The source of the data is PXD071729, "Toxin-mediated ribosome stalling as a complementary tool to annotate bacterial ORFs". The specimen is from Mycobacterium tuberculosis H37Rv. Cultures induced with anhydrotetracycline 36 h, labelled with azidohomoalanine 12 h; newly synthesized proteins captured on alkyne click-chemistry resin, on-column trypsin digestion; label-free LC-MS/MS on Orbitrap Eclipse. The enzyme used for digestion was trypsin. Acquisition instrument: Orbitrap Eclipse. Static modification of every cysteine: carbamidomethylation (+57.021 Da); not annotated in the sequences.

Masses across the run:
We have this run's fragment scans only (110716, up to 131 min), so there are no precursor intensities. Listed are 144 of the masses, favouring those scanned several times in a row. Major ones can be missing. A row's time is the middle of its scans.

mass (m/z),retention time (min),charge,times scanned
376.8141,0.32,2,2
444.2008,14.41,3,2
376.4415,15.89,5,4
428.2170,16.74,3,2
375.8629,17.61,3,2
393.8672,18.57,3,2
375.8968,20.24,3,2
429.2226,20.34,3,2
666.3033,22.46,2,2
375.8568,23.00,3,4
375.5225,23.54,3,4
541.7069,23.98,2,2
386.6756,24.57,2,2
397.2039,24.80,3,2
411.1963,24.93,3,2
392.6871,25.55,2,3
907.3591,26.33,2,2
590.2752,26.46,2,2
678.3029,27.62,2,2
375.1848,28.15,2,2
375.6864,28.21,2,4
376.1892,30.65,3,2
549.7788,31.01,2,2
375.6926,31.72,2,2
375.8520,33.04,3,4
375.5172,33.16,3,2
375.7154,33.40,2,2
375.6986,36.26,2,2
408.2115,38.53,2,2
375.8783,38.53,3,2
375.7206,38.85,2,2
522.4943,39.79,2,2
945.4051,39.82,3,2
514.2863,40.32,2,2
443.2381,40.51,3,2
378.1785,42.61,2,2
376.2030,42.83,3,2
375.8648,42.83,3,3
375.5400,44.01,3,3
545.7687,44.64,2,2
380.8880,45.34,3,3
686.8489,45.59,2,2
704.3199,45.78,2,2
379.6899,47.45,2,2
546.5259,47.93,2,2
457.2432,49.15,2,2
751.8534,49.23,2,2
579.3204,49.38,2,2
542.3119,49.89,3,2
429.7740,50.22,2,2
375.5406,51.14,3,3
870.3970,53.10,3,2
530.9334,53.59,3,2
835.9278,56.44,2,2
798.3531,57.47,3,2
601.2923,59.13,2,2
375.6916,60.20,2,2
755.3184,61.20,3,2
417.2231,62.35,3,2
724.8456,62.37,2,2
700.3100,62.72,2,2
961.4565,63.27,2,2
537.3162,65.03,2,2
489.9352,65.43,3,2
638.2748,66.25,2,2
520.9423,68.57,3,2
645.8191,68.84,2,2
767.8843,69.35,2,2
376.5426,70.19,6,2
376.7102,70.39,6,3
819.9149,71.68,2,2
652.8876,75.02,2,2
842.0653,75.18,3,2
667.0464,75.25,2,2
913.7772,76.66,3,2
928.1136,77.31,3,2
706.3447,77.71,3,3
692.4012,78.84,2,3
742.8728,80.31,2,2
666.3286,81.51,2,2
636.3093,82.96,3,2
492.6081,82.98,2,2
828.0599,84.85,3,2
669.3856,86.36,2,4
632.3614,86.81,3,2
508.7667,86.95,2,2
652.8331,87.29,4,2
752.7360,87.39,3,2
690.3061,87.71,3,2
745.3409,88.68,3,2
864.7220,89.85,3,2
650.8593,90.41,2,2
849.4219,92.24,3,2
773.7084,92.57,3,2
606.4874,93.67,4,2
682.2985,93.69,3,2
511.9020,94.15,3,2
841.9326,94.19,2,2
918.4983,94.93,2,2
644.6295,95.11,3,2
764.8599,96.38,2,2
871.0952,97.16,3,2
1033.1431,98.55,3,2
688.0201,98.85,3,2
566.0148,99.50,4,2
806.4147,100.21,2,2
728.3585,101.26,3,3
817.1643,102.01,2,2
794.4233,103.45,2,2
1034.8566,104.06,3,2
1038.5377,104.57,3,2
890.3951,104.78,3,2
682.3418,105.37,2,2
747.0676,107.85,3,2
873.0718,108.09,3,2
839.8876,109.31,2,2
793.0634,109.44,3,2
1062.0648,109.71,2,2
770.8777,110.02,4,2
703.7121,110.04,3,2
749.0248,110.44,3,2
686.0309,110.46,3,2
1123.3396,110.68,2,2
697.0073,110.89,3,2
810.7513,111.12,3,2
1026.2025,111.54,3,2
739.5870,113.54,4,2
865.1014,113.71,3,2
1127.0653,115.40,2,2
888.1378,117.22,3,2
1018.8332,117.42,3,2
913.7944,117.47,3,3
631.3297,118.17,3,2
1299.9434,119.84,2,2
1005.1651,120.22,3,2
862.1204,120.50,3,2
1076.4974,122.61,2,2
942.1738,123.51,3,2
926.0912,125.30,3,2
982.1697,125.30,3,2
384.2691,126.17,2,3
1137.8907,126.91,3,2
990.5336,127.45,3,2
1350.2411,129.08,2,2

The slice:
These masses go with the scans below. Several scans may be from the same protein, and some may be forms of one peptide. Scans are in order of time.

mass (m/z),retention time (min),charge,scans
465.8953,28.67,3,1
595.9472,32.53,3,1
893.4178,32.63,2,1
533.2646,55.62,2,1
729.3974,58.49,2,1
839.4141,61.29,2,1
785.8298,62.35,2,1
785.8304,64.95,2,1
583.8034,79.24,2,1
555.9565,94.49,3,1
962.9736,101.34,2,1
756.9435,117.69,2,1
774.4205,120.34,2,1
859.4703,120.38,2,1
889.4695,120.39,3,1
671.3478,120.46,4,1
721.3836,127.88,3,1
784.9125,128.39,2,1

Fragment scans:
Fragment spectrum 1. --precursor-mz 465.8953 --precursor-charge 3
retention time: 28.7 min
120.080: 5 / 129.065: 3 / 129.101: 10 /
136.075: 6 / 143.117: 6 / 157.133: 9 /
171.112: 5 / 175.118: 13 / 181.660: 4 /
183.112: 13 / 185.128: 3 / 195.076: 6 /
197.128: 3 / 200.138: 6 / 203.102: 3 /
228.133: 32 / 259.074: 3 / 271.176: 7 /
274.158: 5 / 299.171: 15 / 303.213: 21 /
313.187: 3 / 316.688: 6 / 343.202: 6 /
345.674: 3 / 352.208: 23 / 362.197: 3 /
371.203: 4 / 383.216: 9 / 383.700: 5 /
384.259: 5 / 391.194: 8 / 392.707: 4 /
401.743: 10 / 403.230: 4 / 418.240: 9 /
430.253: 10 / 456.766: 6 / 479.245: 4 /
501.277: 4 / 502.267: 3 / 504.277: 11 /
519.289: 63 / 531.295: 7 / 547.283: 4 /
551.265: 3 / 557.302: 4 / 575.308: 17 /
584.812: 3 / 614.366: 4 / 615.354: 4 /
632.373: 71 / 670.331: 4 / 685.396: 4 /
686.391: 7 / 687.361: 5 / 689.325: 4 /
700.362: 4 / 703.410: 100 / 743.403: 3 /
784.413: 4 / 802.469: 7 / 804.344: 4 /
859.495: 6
Ranked matches:
#1 QRHGLDNGDLDR | 90%
Annotated peaks: 175.118 is y1+, 203.102 is b3-NH3++, 403.230 is y3+, 479.245 is b4+, 689.325 is y6+, 804.344 is y7+
Likely also present: AGVALTDRK/2 at m/z 465.77, with 129.065 is b2+, 228.133 is b3+, 299.171 is b4+, 303.213 is y2+, 418.240 is y3+, 519.289 is y4+, 632.373 is y5+, 703.410 is y6+, 802.469 is y7+, 859.495 is y8+

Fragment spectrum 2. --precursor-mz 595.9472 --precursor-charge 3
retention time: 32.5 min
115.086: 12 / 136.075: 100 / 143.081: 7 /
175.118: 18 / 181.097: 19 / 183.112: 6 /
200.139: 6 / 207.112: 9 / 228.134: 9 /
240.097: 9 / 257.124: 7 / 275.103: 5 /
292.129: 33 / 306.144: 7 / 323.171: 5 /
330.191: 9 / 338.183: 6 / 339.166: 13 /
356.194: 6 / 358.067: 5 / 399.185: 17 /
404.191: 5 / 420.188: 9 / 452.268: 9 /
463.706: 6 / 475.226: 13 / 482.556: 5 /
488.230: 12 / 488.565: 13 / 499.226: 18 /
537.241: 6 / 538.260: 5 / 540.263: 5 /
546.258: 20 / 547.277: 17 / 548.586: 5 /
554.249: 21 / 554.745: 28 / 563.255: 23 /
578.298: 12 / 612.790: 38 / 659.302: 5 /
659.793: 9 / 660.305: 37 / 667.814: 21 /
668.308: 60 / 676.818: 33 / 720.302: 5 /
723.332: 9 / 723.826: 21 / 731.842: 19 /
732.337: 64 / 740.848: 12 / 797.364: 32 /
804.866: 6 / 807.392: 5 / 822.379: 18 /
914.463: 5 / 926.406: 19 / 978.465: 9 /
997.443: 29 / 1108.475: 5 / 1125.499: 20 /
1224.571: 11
Ranked matches:
#1 AAYQQVQAEHNAANDR | 99%
Annotated peaks: 115.086 is a2+, 136.075 is imm(Y), 143.081 is b2+, 175.118 is y1+, 200.139 is QV-CO internal, 228.134 is QV internal, 257.124 is QQ internal, 292.129 is YQ internal, 306.144 is b3+, 356.194 is QQV internal, 399.185 is y7++, 404.191 is y3+, 420.188 is YQQ internal, 463.706 is y8++, 475.226 is y4+, 499.226 is y9++, 546.258 is y5+, 548.586 is y14+++, 554.249 is y10-H2O++, 554.745 is y10-NH3++, 563.255 is y10++, 612.790 is y11++, 660.305 is y6+, 667.814 is y12-H2O++, 668.308 is y12-NH3++, 676.818 is y12++, 731.842 is y13-H2O++, 732.337 is y13-NH3++, 740.848 is y13++, 797.364 is y7+, 822.379 is y14++, 926.406 is y8+, 997.443 is y9+, 1108.475 is y10-NH3+, 1125.499 is y10+, 1224.571 is y11+

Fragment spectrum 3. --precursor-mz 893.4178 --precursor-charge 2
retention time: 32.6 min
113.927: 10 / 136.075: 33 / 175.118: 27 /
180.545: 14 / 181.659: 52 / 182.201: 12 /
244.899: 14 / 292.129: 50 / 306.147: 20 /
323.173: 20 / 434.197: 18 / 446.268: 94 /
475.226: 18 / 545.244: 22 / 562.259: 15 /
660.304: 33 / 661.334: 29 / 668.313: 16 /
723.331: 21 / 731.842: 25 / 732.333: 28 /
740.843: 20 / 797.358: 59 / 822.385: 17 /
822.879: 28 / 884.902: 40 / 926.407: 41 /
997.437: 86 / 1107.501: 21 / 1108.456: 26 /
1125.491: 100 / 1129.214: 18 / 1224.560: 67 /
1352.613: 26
The same neutral mass as scan 2, at another charge and at about the same time. Recurring here: that scan's y6+, y7+, y8+, y9+, y10+, y11+, y13++ and y14++.
Ranked matches:
#1 AAYQQVQAEHNAANDR | 99%
Annotated peaks: 136.075 is imm(Y), 175.118 is y1+, 292.129 is YQ internal, 306.147 is b3+, 434.197 is b4+, 475.226 is y4+, 545.244 is b5-NH3+, 562.259 is b5+, 660.304 is y6+, 661.334 is b6+, 668.313 is y12-NH3++, 731.842 is y13-H2O++, 732.333 is y13-NH3++, 740.843 is y13++, 797.358 is y7+, 822.385 is y14++, 822.879 is y14++ isotope, 884.902 is precursor-NH3++, 926.407 is y8+, 997.437 is y9+, 1107.501 is y10-H2O+, 1108.456 is y10-NH3+, 1125.491 is y10+, 1224.560 is y11+, 1352.613 is y12+

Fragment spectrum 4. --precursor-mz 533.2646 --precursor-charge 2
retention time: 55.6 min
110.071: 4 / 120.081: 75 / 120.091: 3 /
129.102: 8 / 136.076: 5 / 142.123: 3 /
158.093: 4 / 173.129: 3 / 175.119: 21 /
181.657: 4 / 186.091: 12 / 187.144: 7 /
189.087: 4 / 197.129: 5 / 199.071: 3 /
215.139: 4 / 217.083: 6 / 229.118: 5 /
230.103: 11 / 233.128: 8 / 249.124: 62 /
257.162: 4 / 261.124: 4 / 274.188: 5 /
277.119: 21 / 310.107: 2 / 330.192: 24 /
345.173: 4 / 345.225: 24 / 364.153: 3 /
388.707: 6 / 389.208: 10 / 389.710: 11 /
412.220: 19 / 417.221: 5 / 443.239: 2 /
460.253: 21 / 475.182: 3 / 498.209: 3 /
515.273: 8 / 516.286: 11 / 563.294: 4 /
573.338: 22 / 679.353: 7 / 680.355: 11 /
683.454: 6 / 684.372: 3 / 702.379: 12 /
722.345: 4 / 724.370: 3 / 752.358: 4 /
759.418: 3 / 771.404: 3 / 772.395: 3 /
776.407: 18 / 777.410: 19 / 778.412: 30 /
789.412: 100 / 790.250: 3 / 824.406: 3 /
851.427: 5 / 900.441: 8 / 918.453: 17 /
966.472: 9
Ranked matches:
#1 FESEIDAVR | 99%
Annotated peaks: 120.081 is imm(F), 158.093 is y1-NH3+, 175.119 is y1+, 189.087 is ES-CO internal, 199.071 is ES-H2O internal, 217.083 is ES internal, 229.118 is ID internal, 249.124 is a2+, 257.162 is y2-NH3+, 274.188 is y2+, 277.119 is b2+, 345.225 is y3+, 364.153 is b3+, 460.253 is y4+, 475.182 is b4-H2O+, 573.338 is y5+, 684.372 is y6-H2O+, 702.379 is y6+, 771.404 is y7-H2O+, 789.412 is y7+, 900.441 is y8-H2O+, 918.453 is y8+

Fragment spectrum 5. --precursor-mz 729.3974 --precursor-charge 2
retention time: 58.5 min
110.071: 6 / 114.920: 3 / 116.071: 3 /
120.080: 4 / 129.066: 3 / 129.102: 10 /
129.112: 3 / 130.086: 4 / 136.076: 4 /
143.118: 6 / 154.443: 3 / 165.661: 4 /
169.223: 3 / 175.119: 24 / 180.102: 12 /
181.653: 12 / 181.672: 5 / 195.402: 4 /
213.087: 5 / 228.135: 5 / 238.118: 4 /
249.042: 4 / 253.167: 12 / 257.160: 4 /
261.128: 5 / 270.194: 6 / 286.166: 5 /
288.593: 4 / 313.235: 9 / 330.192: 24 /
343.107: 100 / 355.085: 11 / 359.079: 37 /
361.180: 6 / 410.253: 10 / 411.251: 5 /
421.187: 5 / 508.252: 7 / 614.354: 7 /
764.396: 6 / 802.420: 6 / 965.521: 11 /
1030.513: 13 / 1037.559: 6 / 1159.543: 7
Ranked matches: no peptide assigned

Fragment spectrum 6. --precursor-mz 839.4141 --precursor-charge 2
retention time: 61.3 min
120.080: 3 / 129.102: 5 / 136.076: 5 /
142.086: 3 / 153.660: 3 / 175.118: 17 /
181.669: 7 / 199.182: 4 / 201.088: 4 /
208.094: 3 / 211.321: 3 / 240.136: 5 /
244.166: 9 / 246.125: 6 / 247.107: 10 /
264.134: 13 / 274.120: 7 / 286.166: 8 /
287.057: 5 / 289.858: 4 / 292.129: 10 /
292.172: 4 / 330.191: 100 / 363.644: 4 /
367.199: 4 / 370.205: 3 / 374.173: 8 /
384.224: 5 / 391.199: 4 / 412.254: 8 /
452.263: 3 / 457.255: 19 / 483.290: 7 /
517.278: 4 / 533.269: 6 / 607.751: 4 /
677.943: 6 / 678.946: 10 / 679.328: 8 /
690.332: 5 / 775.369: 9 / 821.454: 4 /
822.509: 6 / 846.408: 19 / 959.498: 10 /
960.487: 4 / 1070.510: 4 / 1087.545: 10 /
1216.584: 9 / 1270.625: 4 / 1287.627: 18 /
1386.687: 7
Ranked matches:
#1 QYVAEQLANQGVSDR | 99%
Annotated peaks: 136.076 is imm(Y), 175.118 is y1+, 264.134 is a2+, 274.120 is b2-H2O+, 292.129 is b2+, 374.173 is b3-NH3+, 391.199 is b3+, 533.269 is y5+, 775.369 is y7+, 846.408 is y8+, 959.498 is y9+, 1070.510 is y10-NH3+, 1087.545 is y10+, 1216.584 is y11+, 1270.625 is y12-NH3+, 1287.627 is y12+, 1386.687 is y13+

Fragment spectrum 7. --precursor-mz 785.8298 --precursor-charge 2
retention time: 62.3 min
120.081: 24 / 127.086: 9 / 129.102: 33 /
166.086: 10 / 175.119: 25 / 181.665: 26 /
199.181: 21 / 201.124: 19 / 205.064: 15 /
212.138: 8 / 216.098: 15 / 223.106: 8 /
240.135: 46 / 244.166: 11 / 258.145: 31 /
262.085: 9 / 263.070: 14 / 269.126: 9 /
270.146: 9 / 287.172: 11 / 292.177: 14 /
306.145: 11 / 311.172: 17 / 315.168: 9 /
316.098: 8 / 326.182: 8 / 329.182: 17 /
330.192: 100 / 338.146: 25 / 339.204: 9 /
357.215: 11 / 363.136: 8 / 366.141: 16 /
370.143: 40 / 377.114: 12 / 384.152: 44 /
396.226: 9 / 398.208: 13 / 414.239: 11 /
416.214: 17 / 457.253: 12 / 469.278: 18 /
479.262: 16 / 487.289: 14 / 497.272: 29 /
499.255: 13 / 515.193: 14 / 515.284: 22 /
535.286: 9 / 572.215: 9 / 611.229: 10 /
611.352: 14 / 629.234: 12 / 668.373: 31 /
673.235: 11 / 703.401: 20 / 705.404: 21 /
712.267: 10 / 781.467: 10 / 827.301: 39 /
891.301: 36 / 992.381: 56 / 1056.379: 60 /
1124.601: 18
Ranked matches:
#1 EKASVPGGGDM(ox)GGMDF | 50%
#2 EKASVPGGGDMGGM(ox)DF | 40%
Annotated peaks, assuming the first: 120.081 is imm(F), 166.086 is y1+, 240.135 is b2-H2O+, 258.145 is b2+, 262.085 is M(ox)GG internal, 269.126 is PGGG internal, 287.172 is KAS internal, 311.172 is b3-H2O+, 329.182 is b3+, 377.114 is GGDM(ox) internal, 384.152 is PGGGD internal, 398.208 is b4-H2O+, 416.214 is b4+, 487.289 is a5+, 497.272 is b5-H2O+, 515.284 is b5+, 673.235 is y6+, 992.381 is y11-CH4SO+, 1056.379 is y11+

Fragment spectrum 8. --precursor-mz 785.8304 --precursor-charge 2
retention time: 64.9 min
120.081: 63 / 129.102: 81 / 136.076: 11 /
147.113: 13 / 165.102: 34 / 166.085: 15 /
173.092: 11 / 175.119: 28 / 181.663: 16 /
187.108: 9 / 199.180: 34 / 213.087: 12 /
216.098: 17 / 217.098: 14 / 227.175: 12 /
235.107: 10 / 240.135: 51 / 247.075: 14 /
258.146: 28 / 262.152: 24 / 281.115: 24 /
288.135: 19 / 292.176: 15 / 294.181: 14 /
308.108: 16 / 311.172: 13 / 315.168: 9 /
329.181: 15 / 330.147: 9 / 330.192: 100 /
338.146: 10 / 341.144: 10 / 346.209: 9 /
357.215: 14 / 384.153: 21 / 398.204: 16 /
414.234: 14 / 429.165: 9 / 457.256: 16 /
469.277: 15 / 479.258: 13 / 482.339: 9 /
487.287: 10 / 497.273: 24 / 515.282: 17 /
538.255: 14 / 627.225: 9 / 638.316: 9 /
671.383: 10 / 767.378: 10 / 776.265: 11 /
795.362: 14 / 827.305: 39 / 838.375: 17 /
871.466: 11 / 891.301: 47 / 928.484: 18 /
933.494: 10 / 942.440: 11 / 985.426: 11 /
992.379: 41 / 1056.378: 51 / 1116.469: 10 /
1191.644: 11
Ranked matches:
#1 EKASVPGGGDM(ox)GGMDF | 60%
#2 EKASVPGGGDMGGM(ox)DF | 30%
Annotated peaks, assuming the first: 120.081 is imm(F), 166.085 is y1+, 240.135 is b2-H2O+, 258.146 is b2+, 281.115 is y2+, 311.172 is b3-H2O+, 329.181 is b3+, 384.153 is PGGGD internal, 398.204 is b4-H2O+, 487.287 is a5+, 497.273 is b5-H2O+, 515.282 is b5+, 992.379 is y11-CH4SO+, 1056.378 is y11+

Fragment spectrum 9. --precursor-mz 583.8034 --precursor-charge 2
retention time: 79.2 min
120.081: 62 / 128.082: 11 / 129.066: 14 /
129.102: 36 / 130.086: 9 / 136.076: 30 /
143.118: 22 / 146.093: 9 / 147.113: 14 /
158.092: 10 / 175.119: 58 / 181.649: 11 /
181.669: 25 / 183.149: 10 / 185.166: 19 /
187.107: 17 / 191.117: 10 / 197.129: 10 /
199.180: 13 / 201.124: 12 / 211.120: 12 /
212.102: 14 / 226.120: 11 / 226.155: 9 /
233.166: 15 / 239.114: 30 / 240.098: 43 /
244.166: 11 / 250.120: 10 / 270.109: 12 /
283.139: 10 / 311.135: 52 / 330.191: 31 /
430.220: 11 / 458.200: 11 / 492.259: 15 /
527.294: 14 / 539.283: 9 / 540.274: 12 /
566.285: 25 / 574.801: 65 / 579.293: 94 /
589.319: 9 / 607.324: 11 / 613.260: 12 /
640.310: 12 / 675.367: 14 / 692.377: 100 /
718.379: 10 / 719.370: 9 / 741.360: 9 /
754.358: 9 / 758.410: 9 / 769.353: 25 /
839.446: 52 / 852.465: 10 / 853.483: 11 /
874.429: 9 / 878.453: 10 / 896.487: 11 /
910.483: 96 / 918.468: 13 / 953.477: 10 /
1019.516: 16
Ranked matches:
#1 QQAFLSSVMR | 99%
Annotated peaks: 120.081 is imm(F), 158.092 is y1-NH3+, 175.119 is y1+, 187.107 is SV internal, 201.124 is LS internal, 239.114 is b2-H2O+, 240.098 is b2-NH3+, 311.135 is b3-NH3+, 458.200 is b4-NH3+, 492.259 is y4+, 574.801 is precursor-H2O++, 579.293 is y5+, 692.377 is y6+, 839.446 is y7+, 910.483 is y8+

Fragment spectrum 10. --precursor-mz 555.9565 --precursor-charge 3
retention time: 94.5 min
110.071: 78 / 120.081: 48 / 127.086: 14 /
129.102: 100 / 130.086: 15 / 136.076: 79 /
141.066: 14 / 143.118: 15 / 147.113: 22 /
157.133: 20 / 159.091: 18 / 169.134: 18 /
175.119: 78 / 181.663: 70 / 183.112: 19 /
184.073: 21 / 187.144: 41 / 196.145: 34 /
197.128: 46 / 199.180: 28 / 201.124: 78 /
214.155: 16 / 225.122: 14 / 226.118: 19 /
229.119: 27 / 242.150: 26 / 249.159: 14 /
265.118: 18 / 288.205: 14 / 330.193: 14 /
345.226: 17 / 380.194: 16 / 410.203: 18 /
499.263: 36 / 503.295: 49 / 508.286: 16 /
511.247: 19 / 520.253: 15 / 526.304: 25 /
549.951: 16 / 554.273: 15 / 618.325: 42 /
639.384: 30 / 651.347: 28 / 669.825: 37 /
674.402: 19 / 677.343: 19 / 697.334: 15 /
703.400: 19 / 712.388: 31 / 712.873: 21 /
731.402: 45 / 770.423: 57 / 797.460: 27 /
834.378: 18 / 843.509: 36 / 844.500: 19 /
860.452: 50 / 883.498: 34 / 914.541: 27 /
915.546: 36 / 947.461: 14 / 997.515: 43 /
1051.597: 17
Ranked matches:
#1 QLADLQHELDSLQR | 99%
Annotated peaks: 110.071 is imm(H), 175.119 is y1+, 214.155 is a2+, 225.122 is b2-NH3+, 242.150 is b2+, 380.194 is HEL internal, 410.203 is b4-H2O+, 499.263 is y8++, 503.295 is y4+, 549.951 is precursor-H2O+++, 554.273 is y9-H2O++, 618.325 is y5+, 651.347 is b6-H2O+, 677.343 is y11++, 712.873 is y12++, 731.402 is y6+, 860.452 is y7+, 997.515 is y8+

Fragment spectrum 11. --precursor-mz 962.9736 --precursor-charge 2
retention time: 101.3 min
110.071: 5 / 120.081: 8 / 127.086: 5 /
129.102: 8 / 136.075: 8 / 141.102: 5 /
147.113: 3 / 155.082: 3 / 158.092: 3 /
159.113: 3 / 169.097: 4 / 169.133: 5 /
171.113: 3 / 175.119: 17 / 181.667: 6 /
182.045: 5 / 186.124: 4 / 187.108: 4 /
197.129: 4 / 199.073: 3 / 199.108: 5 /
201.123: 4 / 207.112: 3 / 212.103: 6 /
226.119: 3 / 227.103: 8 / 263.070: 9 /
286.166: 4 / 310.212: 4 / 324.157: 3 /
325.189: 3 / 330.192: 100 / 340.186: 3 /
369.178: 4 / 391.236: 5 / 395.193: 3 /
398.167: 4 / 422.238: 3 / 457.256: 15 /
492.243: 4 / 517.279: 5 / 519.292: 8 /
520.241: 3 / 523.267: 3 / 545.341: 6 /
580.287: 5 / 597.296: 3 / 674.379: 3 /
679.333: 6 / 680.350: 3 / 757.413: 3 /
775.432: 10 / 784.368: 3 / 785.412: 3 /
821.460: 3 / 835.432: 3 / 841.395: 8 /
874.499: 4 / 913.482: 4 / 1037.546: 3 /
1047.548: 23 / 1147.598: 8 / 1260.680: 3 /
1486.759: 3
Ranked matches: unassigned

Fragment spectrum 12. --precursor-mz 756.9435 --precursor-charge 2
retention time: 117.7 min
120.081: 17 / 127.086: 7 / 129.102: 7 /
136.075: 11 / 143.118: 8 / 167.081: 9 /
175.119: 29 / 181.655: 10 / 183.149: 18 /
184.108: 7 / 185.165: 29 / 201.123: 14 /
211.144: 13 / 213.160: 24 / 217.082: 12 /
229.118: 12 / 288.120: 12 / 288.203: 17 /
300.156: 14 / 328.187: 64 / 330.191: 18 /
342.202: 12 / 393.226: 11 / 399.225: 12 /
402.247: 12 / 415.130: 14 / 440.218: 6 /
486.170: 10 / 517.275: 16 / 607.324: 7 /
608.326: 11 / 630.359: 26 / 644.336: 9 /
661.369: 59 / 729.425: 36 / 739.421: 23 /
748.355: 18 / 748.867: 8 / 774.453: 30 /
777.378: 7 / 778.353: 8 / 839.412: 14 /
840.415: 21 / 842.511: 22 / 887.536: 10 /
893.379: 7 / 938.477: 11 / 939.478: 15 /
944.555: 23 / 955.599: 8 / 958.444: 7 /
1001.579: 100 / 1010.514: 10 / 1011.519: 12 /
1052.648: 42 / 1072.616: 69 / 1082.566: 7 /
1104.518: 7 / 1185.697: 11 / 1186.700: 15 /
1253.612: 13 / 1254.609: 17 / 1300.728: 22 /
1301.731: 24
Ranked matches:
#1 VLDLAGGLLPFELR | 99%
Annotated peaks: 120.081 is imm(F), 175.119 is y1+, 183.149 is LP-CO internal, 185.165 is a2+, 201.123 is LD-CO internal, 211.144 is LP internal, 213.160 is b2+, 229.118 is LD internal, 288.203 is y2+, 300.156 is DLA internal, 328.187 is b3+, 342.202 is LDL internal, 644.336 is y5-NH3+, 661.369 is y5+, 774.453 is y6+, 887.536 is y7+, 944.555 is y8+, 1001.579 is y9+, 1072.616 is y10+, 1185.697 is y11+, 1186.700 is y11+ isotope, 1300.728 is y12+, 1301.731 is y12+ isotope
Likely also present: SEALGLGVM(ox)TELPLLVIDVQR/3 at m/z 757.09, with 217.082 is b2+, 288.120 is b3+, 402.247 is y3+, 517.275 is y4+, 630.359 is y5+, 729.425 is y6+, 842.511 is y7+, 955.599 is y8+, 1052.648 is y9+, 1104.518 is b11+

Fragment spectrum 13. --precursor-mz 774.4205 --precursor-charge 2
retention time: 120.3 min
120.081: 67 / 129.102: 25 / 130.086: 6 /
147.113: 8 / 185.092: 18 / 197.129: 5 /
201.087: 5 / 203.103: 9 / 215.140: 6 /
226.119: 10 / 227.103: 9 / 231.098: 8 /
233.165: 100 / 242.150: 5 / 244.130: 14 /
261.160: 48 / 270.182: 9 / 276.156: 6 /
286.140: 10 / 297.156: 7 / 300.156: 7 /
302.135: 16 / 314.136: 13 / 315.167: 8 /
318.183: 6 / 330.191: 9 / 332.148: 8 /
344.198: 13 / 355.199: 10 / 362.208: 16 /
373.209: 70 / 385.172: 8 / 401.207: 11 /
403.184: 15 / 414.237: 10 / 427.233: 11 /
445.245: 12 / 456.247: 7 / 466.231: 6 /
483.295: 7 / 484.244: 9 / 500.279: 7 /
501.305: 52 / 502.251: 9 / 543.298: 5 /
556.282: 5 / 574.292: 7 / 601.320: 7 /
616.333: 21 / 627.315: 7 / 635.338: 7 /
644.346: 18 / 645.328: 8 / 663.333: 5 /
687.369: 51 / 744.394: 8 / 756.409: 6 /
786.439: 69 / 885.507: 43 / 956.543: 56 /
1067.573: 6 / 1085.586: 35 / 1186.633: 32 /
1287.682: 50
Ranked matches:
#1 FLTTEAVVADKPEK | 99%
Annotated peaks: 120.081 is imm(F), 129.102 is y1-H2O+, 130.086 is y1-NH3+, 147.113 is y1+, 185.092 is TT-H2O internal, 197.129 is LT-H2O internal, 201.087 is EA internal, 203.103 is TT internal, 215.140 is LT internal, 227.103 is PE internal, 231.098 is TE internal, 233.165 is a2+, 244.130 is DK internal, 261.160 is b2+, 270.182 is AVV internal, 276.156 is y2+, 286.140 is VAD internal, 300.156 is EAV internal, 302.135 is TEA internal, 314.136 is TTE-H2O internal, 315.167 is ADK internal, 332.148 is TTE internal, 344.198 is b3-H2O+, 355.199 is y3-H2O+, 362.208 is b3+, 373.209 is y3+, 401.207 is TEAV internal, 403.184 is TTEA internal, 414.237 is VADK internal, 445.245 is b4-H2O+, 483.295 is y4-H2O+, 501.305 is y4+, 543.298 is y10++, 574.292 is b5-H2O+, 616.333 is y5+, 635.338 is y12-H2O++, 644.346 is y12++, 645.328 is b6-H2O+, 663.333 is b6+, 687.369 is y6+, 744.394 is b7-H2O+, 786.439 is y7+, 885.507 is y8+, 956.543 is y9+, 1067.573 is y10-H2O+, 1085.586 is y10+, 1186.633 is y11+, 1287.682 is y12+

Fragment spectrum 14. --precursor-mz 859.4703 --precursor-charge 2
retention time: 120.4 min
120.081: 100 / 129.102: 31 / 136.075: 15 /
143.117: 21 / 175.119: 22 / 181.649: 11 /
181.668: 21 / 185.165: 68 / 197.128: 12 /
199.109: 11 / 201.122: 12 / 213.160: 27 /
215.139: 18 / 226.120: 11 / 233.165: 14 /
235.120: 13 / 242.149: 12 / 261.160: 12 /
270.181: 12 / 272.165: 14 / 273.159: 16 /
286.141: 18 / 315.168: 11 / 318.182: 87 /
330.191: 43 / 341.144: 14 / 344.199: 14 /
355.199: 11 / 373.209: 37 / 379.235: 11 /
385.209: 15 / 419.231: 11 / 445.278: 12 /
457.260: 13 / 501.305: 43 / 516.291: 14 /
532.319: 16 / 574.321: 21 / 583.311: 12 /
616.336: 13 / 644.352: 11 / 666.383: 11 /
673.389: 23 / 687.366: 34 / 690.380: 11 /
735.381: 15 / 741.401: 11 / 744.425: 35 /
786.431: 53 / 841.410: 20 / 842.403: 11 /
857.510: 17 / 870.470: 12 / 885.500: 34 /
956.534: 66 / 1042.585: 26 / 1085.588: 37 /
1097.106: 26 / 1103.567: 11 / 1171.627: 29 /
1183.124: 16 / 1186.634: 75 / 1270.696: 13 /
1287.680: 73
Compared with scan 13, the neutral mass is about 170.10 Da heavier. Shared peaks include scan 13's y6+, y7+, y8+, y9+, y10+, y11+, y12+ and y12++. Shifted by that mass: that scan's b3+ to 532.319 (b5+ here).
Ranked matches:
#1 GLFLTTEAVVADKPEK | 99%
Annotated peaks: 120.081 is imm(F), 129.102 is y1-H2O+, 143.117 is a2+, 197.128 is LT-H2O internal, 215.139 is LT internal, 233.165 is LF-CO internal, 261.160 is LF internal, 270.181 is AVV internal, 286.141 is VAD internal, 315.168 is ADK internal, 318.182 is b3+, 355.199 is y3-H2O+, 373.209 is y3+, 385.209 is VVAD internal, 501.305 is y4+, 532.319 is b5+, 616.336 is y5+, 644.352 is y12++, 687.366 is y6+, 786.431 is y7+, 885.500 is y8+, 956.534 is y9+, 1085.588 is y10+, 1186.634 is y11+, 1287.680 is y12+

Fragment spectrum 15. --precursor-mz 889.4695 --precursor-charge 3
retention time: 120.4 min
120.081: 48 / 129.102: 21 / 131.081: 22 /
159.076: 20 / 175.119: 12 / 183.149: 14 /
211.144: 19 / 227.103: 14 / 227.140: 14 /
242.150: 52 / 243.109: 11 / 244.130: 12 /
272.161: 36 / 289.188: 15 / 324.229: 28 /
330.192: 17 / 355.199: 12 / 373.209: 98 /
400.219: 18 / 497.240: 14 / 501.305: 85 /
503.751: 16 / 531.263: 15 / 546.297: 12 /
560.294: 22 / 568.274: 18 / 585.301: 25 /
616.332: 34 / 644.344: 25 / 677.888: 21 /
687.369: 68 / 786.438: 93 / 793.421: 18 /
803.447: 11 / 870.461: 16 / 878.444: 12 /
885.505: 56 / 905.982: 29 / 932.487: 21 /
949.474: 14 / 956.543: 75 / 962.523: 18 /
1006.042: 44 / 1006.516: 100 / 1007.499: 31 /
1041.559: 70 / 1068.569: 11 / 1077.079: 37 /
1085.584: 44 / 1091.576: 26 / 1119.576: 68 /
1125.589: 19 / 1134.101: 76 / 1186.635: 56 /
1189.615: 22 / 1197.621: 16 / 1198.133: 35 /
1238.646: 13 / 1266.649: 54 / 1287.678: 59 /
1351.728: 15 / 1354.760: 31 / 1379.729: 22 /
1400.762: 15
Ranked matches: no peptide assigned

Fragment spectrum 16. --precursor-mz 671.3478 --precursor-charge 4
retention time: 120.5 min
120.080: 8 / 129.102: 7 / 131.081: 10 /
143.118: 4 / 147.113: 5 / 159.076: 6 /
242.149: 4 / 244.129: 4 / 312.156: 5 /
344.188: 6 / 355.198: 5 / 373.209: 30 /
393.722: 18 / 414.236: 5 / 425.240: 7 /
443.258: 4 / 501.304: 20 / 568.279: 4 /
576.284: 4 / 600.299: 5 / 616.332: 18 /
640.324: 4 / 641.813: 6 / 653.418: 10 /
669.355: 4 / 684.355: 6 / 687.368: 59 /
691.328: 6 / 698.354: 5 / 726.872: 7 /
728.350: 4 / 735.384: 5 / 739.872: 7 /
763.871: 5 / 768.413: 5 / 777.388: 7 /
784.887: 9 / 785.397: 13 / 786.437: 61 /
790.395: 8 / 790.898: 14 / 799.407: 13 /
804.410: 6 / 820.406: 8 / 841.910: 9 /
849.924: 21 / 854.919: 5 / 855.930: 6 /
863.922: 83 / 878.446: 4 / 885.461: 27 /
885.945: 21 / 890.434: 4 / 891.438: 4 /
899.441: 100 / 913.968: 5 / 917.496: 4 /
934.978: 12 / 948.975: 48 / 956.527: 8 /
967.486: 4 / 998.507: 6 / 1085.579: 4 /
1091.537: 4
Compared with scan 14, this peptide measures about 964.44 Da heavier. Shared peaks include scan 14's y3+, y4+, y5+, y6+ and y7+.
Ranked matches:
#1 SALQNAASIAGLFLTTEAVVADKPEK and a calcium ion in place of two protons (+37.947 Da), position not fixed by the fragments | 90%
Annotated peaks: 120.080 is imm(F), 129.102 is y1-H2O+, 131.081 is a2+, 147.113 is y1+, 159.076 is b2+, 242.149 is y4-H2O++, 344.188 is y6++, 355.198 is y3-H2O+, 373.209 is y3+, 393.722 is y7++, 414.236 is VADK internal, 443.258 is y8++, 501.304 is y4+, 616.332 is y5+, 669.355 is y6-H2O+, 687.368 is y6+, 784.887 is y14-NH3++, 786.437 is y7+, 804.410 is y23+++, 878.446 is y16++, 913.968 is y17++, 967.486 is b11-NH3+

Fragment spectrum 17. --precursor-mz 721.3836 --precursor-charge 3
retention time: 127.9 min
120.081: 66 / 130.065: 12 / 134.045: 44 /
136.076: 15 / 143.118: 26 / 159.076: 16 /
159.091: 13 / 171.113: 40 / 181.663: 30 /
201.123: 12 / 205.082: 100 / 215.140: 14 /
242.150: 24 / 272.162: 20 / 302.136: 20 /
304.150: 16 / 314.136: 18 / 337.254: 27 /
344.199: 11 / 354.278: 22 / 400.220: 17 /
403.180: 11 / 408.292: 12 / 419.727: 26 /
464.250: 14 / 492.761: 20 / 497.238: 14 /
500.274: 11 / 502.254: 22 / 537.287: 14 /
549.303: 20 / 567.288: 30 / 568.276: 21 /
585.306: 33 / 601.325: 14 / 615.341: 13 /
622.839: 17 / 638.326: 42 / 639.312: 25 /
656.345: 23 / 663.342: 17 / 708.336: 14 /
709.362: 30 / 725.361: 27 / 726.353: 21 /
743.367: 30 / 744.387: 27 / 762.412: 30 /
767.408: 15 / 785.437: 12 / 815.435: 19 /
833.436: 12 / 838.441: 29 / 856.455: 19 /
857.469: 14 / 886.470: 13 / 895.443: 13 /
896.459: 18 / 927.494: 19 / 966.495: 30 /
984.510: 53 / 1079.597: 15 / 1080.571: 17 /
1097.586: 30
Ranked matches:
#1 SALQNAASIAGLFLTTEAVVAD | 99%
Annotated peaks: 120.081 is imm(F), 134.045 is y1+, 143.118 is GL-CO internal, 159.076 is b2+, 171.113 is GL internal, 201.123 is SI internal, 205.082 is y2+, 215.140 is LT internal, 242.150 is LQ internal, 272.162 is b3+, 302.136 is TEA internal, 304.150 is y3+, 400.220 is b4+, 403.180 is TTEA internal, 497.238 is b5-NH3+, 567.288 is b6-H2O+, 568.276 is b6-NH3+, 585.306 is b6+, 638.326 is b7-H2O+, 639.312 is b7-NH3+, 656.345 is b7+, 725.361 is b8-H2O+, 726.353 is b8-NH3+, 743.367 is b8+, 838.441 is b9-H2O+, 856.455 is b9+, 927.494 is b10+, 966.495 is b11-H2O+, 984.510 is b11+, 1079.597 is b12-H2O+, 1080.571 is b12-NH3+, 1097.586 is b12+

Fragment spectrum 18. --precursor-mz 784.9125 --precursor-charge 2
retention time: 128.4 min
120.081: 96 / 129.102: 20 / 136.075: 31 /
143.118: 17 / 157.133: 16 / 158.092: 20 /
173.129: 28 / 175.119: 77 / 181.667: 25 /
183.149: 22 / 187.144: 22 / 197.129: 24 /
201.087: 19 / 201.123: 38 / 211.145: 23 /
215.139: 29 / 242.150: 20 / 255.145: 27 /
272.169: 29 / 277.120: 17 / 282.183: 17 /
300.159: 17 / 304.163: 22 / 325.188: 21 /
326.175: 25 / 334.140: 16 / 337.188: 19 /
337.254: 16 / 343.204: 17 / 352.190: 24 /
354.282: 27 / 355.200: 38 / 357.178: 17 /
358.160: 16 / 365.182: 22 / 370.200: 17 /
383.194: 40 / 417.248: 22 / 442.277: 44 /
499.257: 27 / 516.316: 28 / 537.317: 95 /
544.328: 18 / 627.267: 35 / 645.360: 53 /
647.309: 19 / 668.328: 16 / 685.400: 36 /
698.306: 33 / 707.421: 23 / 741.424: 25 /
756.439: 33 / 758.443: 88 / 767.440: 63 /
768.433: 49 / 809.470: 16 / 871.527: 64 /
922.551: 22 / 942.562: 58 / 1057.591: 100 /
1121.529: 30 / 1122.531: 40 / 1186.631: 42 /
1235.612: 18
Ranked matches:
#1 (pyro)-QASLEDALLEVLER | 99%
Annotated peaks: 158.092 is y1-NH3+, 175.119 is y1+, 300.159 is DAL internal, 304.163 is y2+, 355.200 is a4+, 358.160 is LED internal, 365.182 is b4-H2O+, 383.194 is b4+, 417.248 is y3+, 516.316 is y4+, 627.267 is b6+, 645.360 is y5+, 698.306 is b7+, 741.424 is y6-NH3+, 758.443 is y6+, 871.527 is y7+, 942.562 is y8+, 1057.591 is y9+, 1186.631 is y10+
Likely also present: VAADIAAAALLDTLDAVAAAPVTAR/3 at m/z 784.11, with 242.150 is b3+, 357.178 is b4+, 685.400 is y7+, 756.439 is y8+

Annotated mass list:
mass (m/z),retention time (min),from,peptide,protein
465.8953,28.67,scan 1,QRHGLDNGDLDR,cpsA
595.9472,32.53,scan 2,AAYQQVQAEHNAANDR,Rv2229c
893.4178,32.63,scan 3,AAYQQVQAEHNAANDR,Rv2229c
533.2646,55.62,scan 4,FESEIDAVR,Rv2229c
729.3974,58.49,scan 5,no label,-
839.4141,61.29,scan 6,QYVAEQLANQGVSDR,cpsA
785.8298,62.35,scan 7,EKASVPGGGDM(ox)GGMDF (site uncertain),groEL2
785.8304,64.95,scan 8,EKASVPGGGDM(ox)GGMDF (site uncertain),groEL2
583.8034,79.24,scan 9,QQAFLSSVMR,cpsA
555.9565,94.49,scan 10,QLADLQHELDSLQR,Rv2229c
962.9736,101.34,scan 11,no label,-
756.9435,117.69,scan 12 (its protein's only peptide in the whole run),VLDLAGGLLPFELR,vapC46 (rests on one peptide)
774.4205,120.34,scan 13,FLTTEAVVADKPEK,groEL2
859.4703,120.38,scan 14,GLFLTTEAVVADKPEK,groEL2
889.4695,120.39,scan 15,no label,-
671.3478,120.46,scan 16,"SALQNAASIAGLFLTTEAVVADKPEK, carrying a calcium ion in place of two protons (+37.947 Da) at an undetermined site",groEL2
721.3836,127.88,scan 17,SALQNAASIAGLFLTTEAVVAD,groEL2
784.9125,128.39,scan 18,(pyro)-QASLEDALLEVLER,Rv2229c

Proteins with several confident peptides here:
- Scans 1, 6 and 9: 3 peptides of Possible conserved protein CpsA (cpsA, O06347). These scans cover residues 157-171, 254-265 and 269-278 of its 512 residues.
- Scans 2, 3, 4, 10 and 18: 4 peptides of Uncharacterized protein Rv2229c (Rv2229c, P9WLH3). These scans cover residues 35-50, 68-76, 95-108 and 110-123 of its 245 residues.
- Scans 7, 8, 13, 14, 16 and 17: 5 peptides of Chaperonin GroEL 2 (groEL2, P9WPE7). These scans cover residues 499-540 of its 540 residues.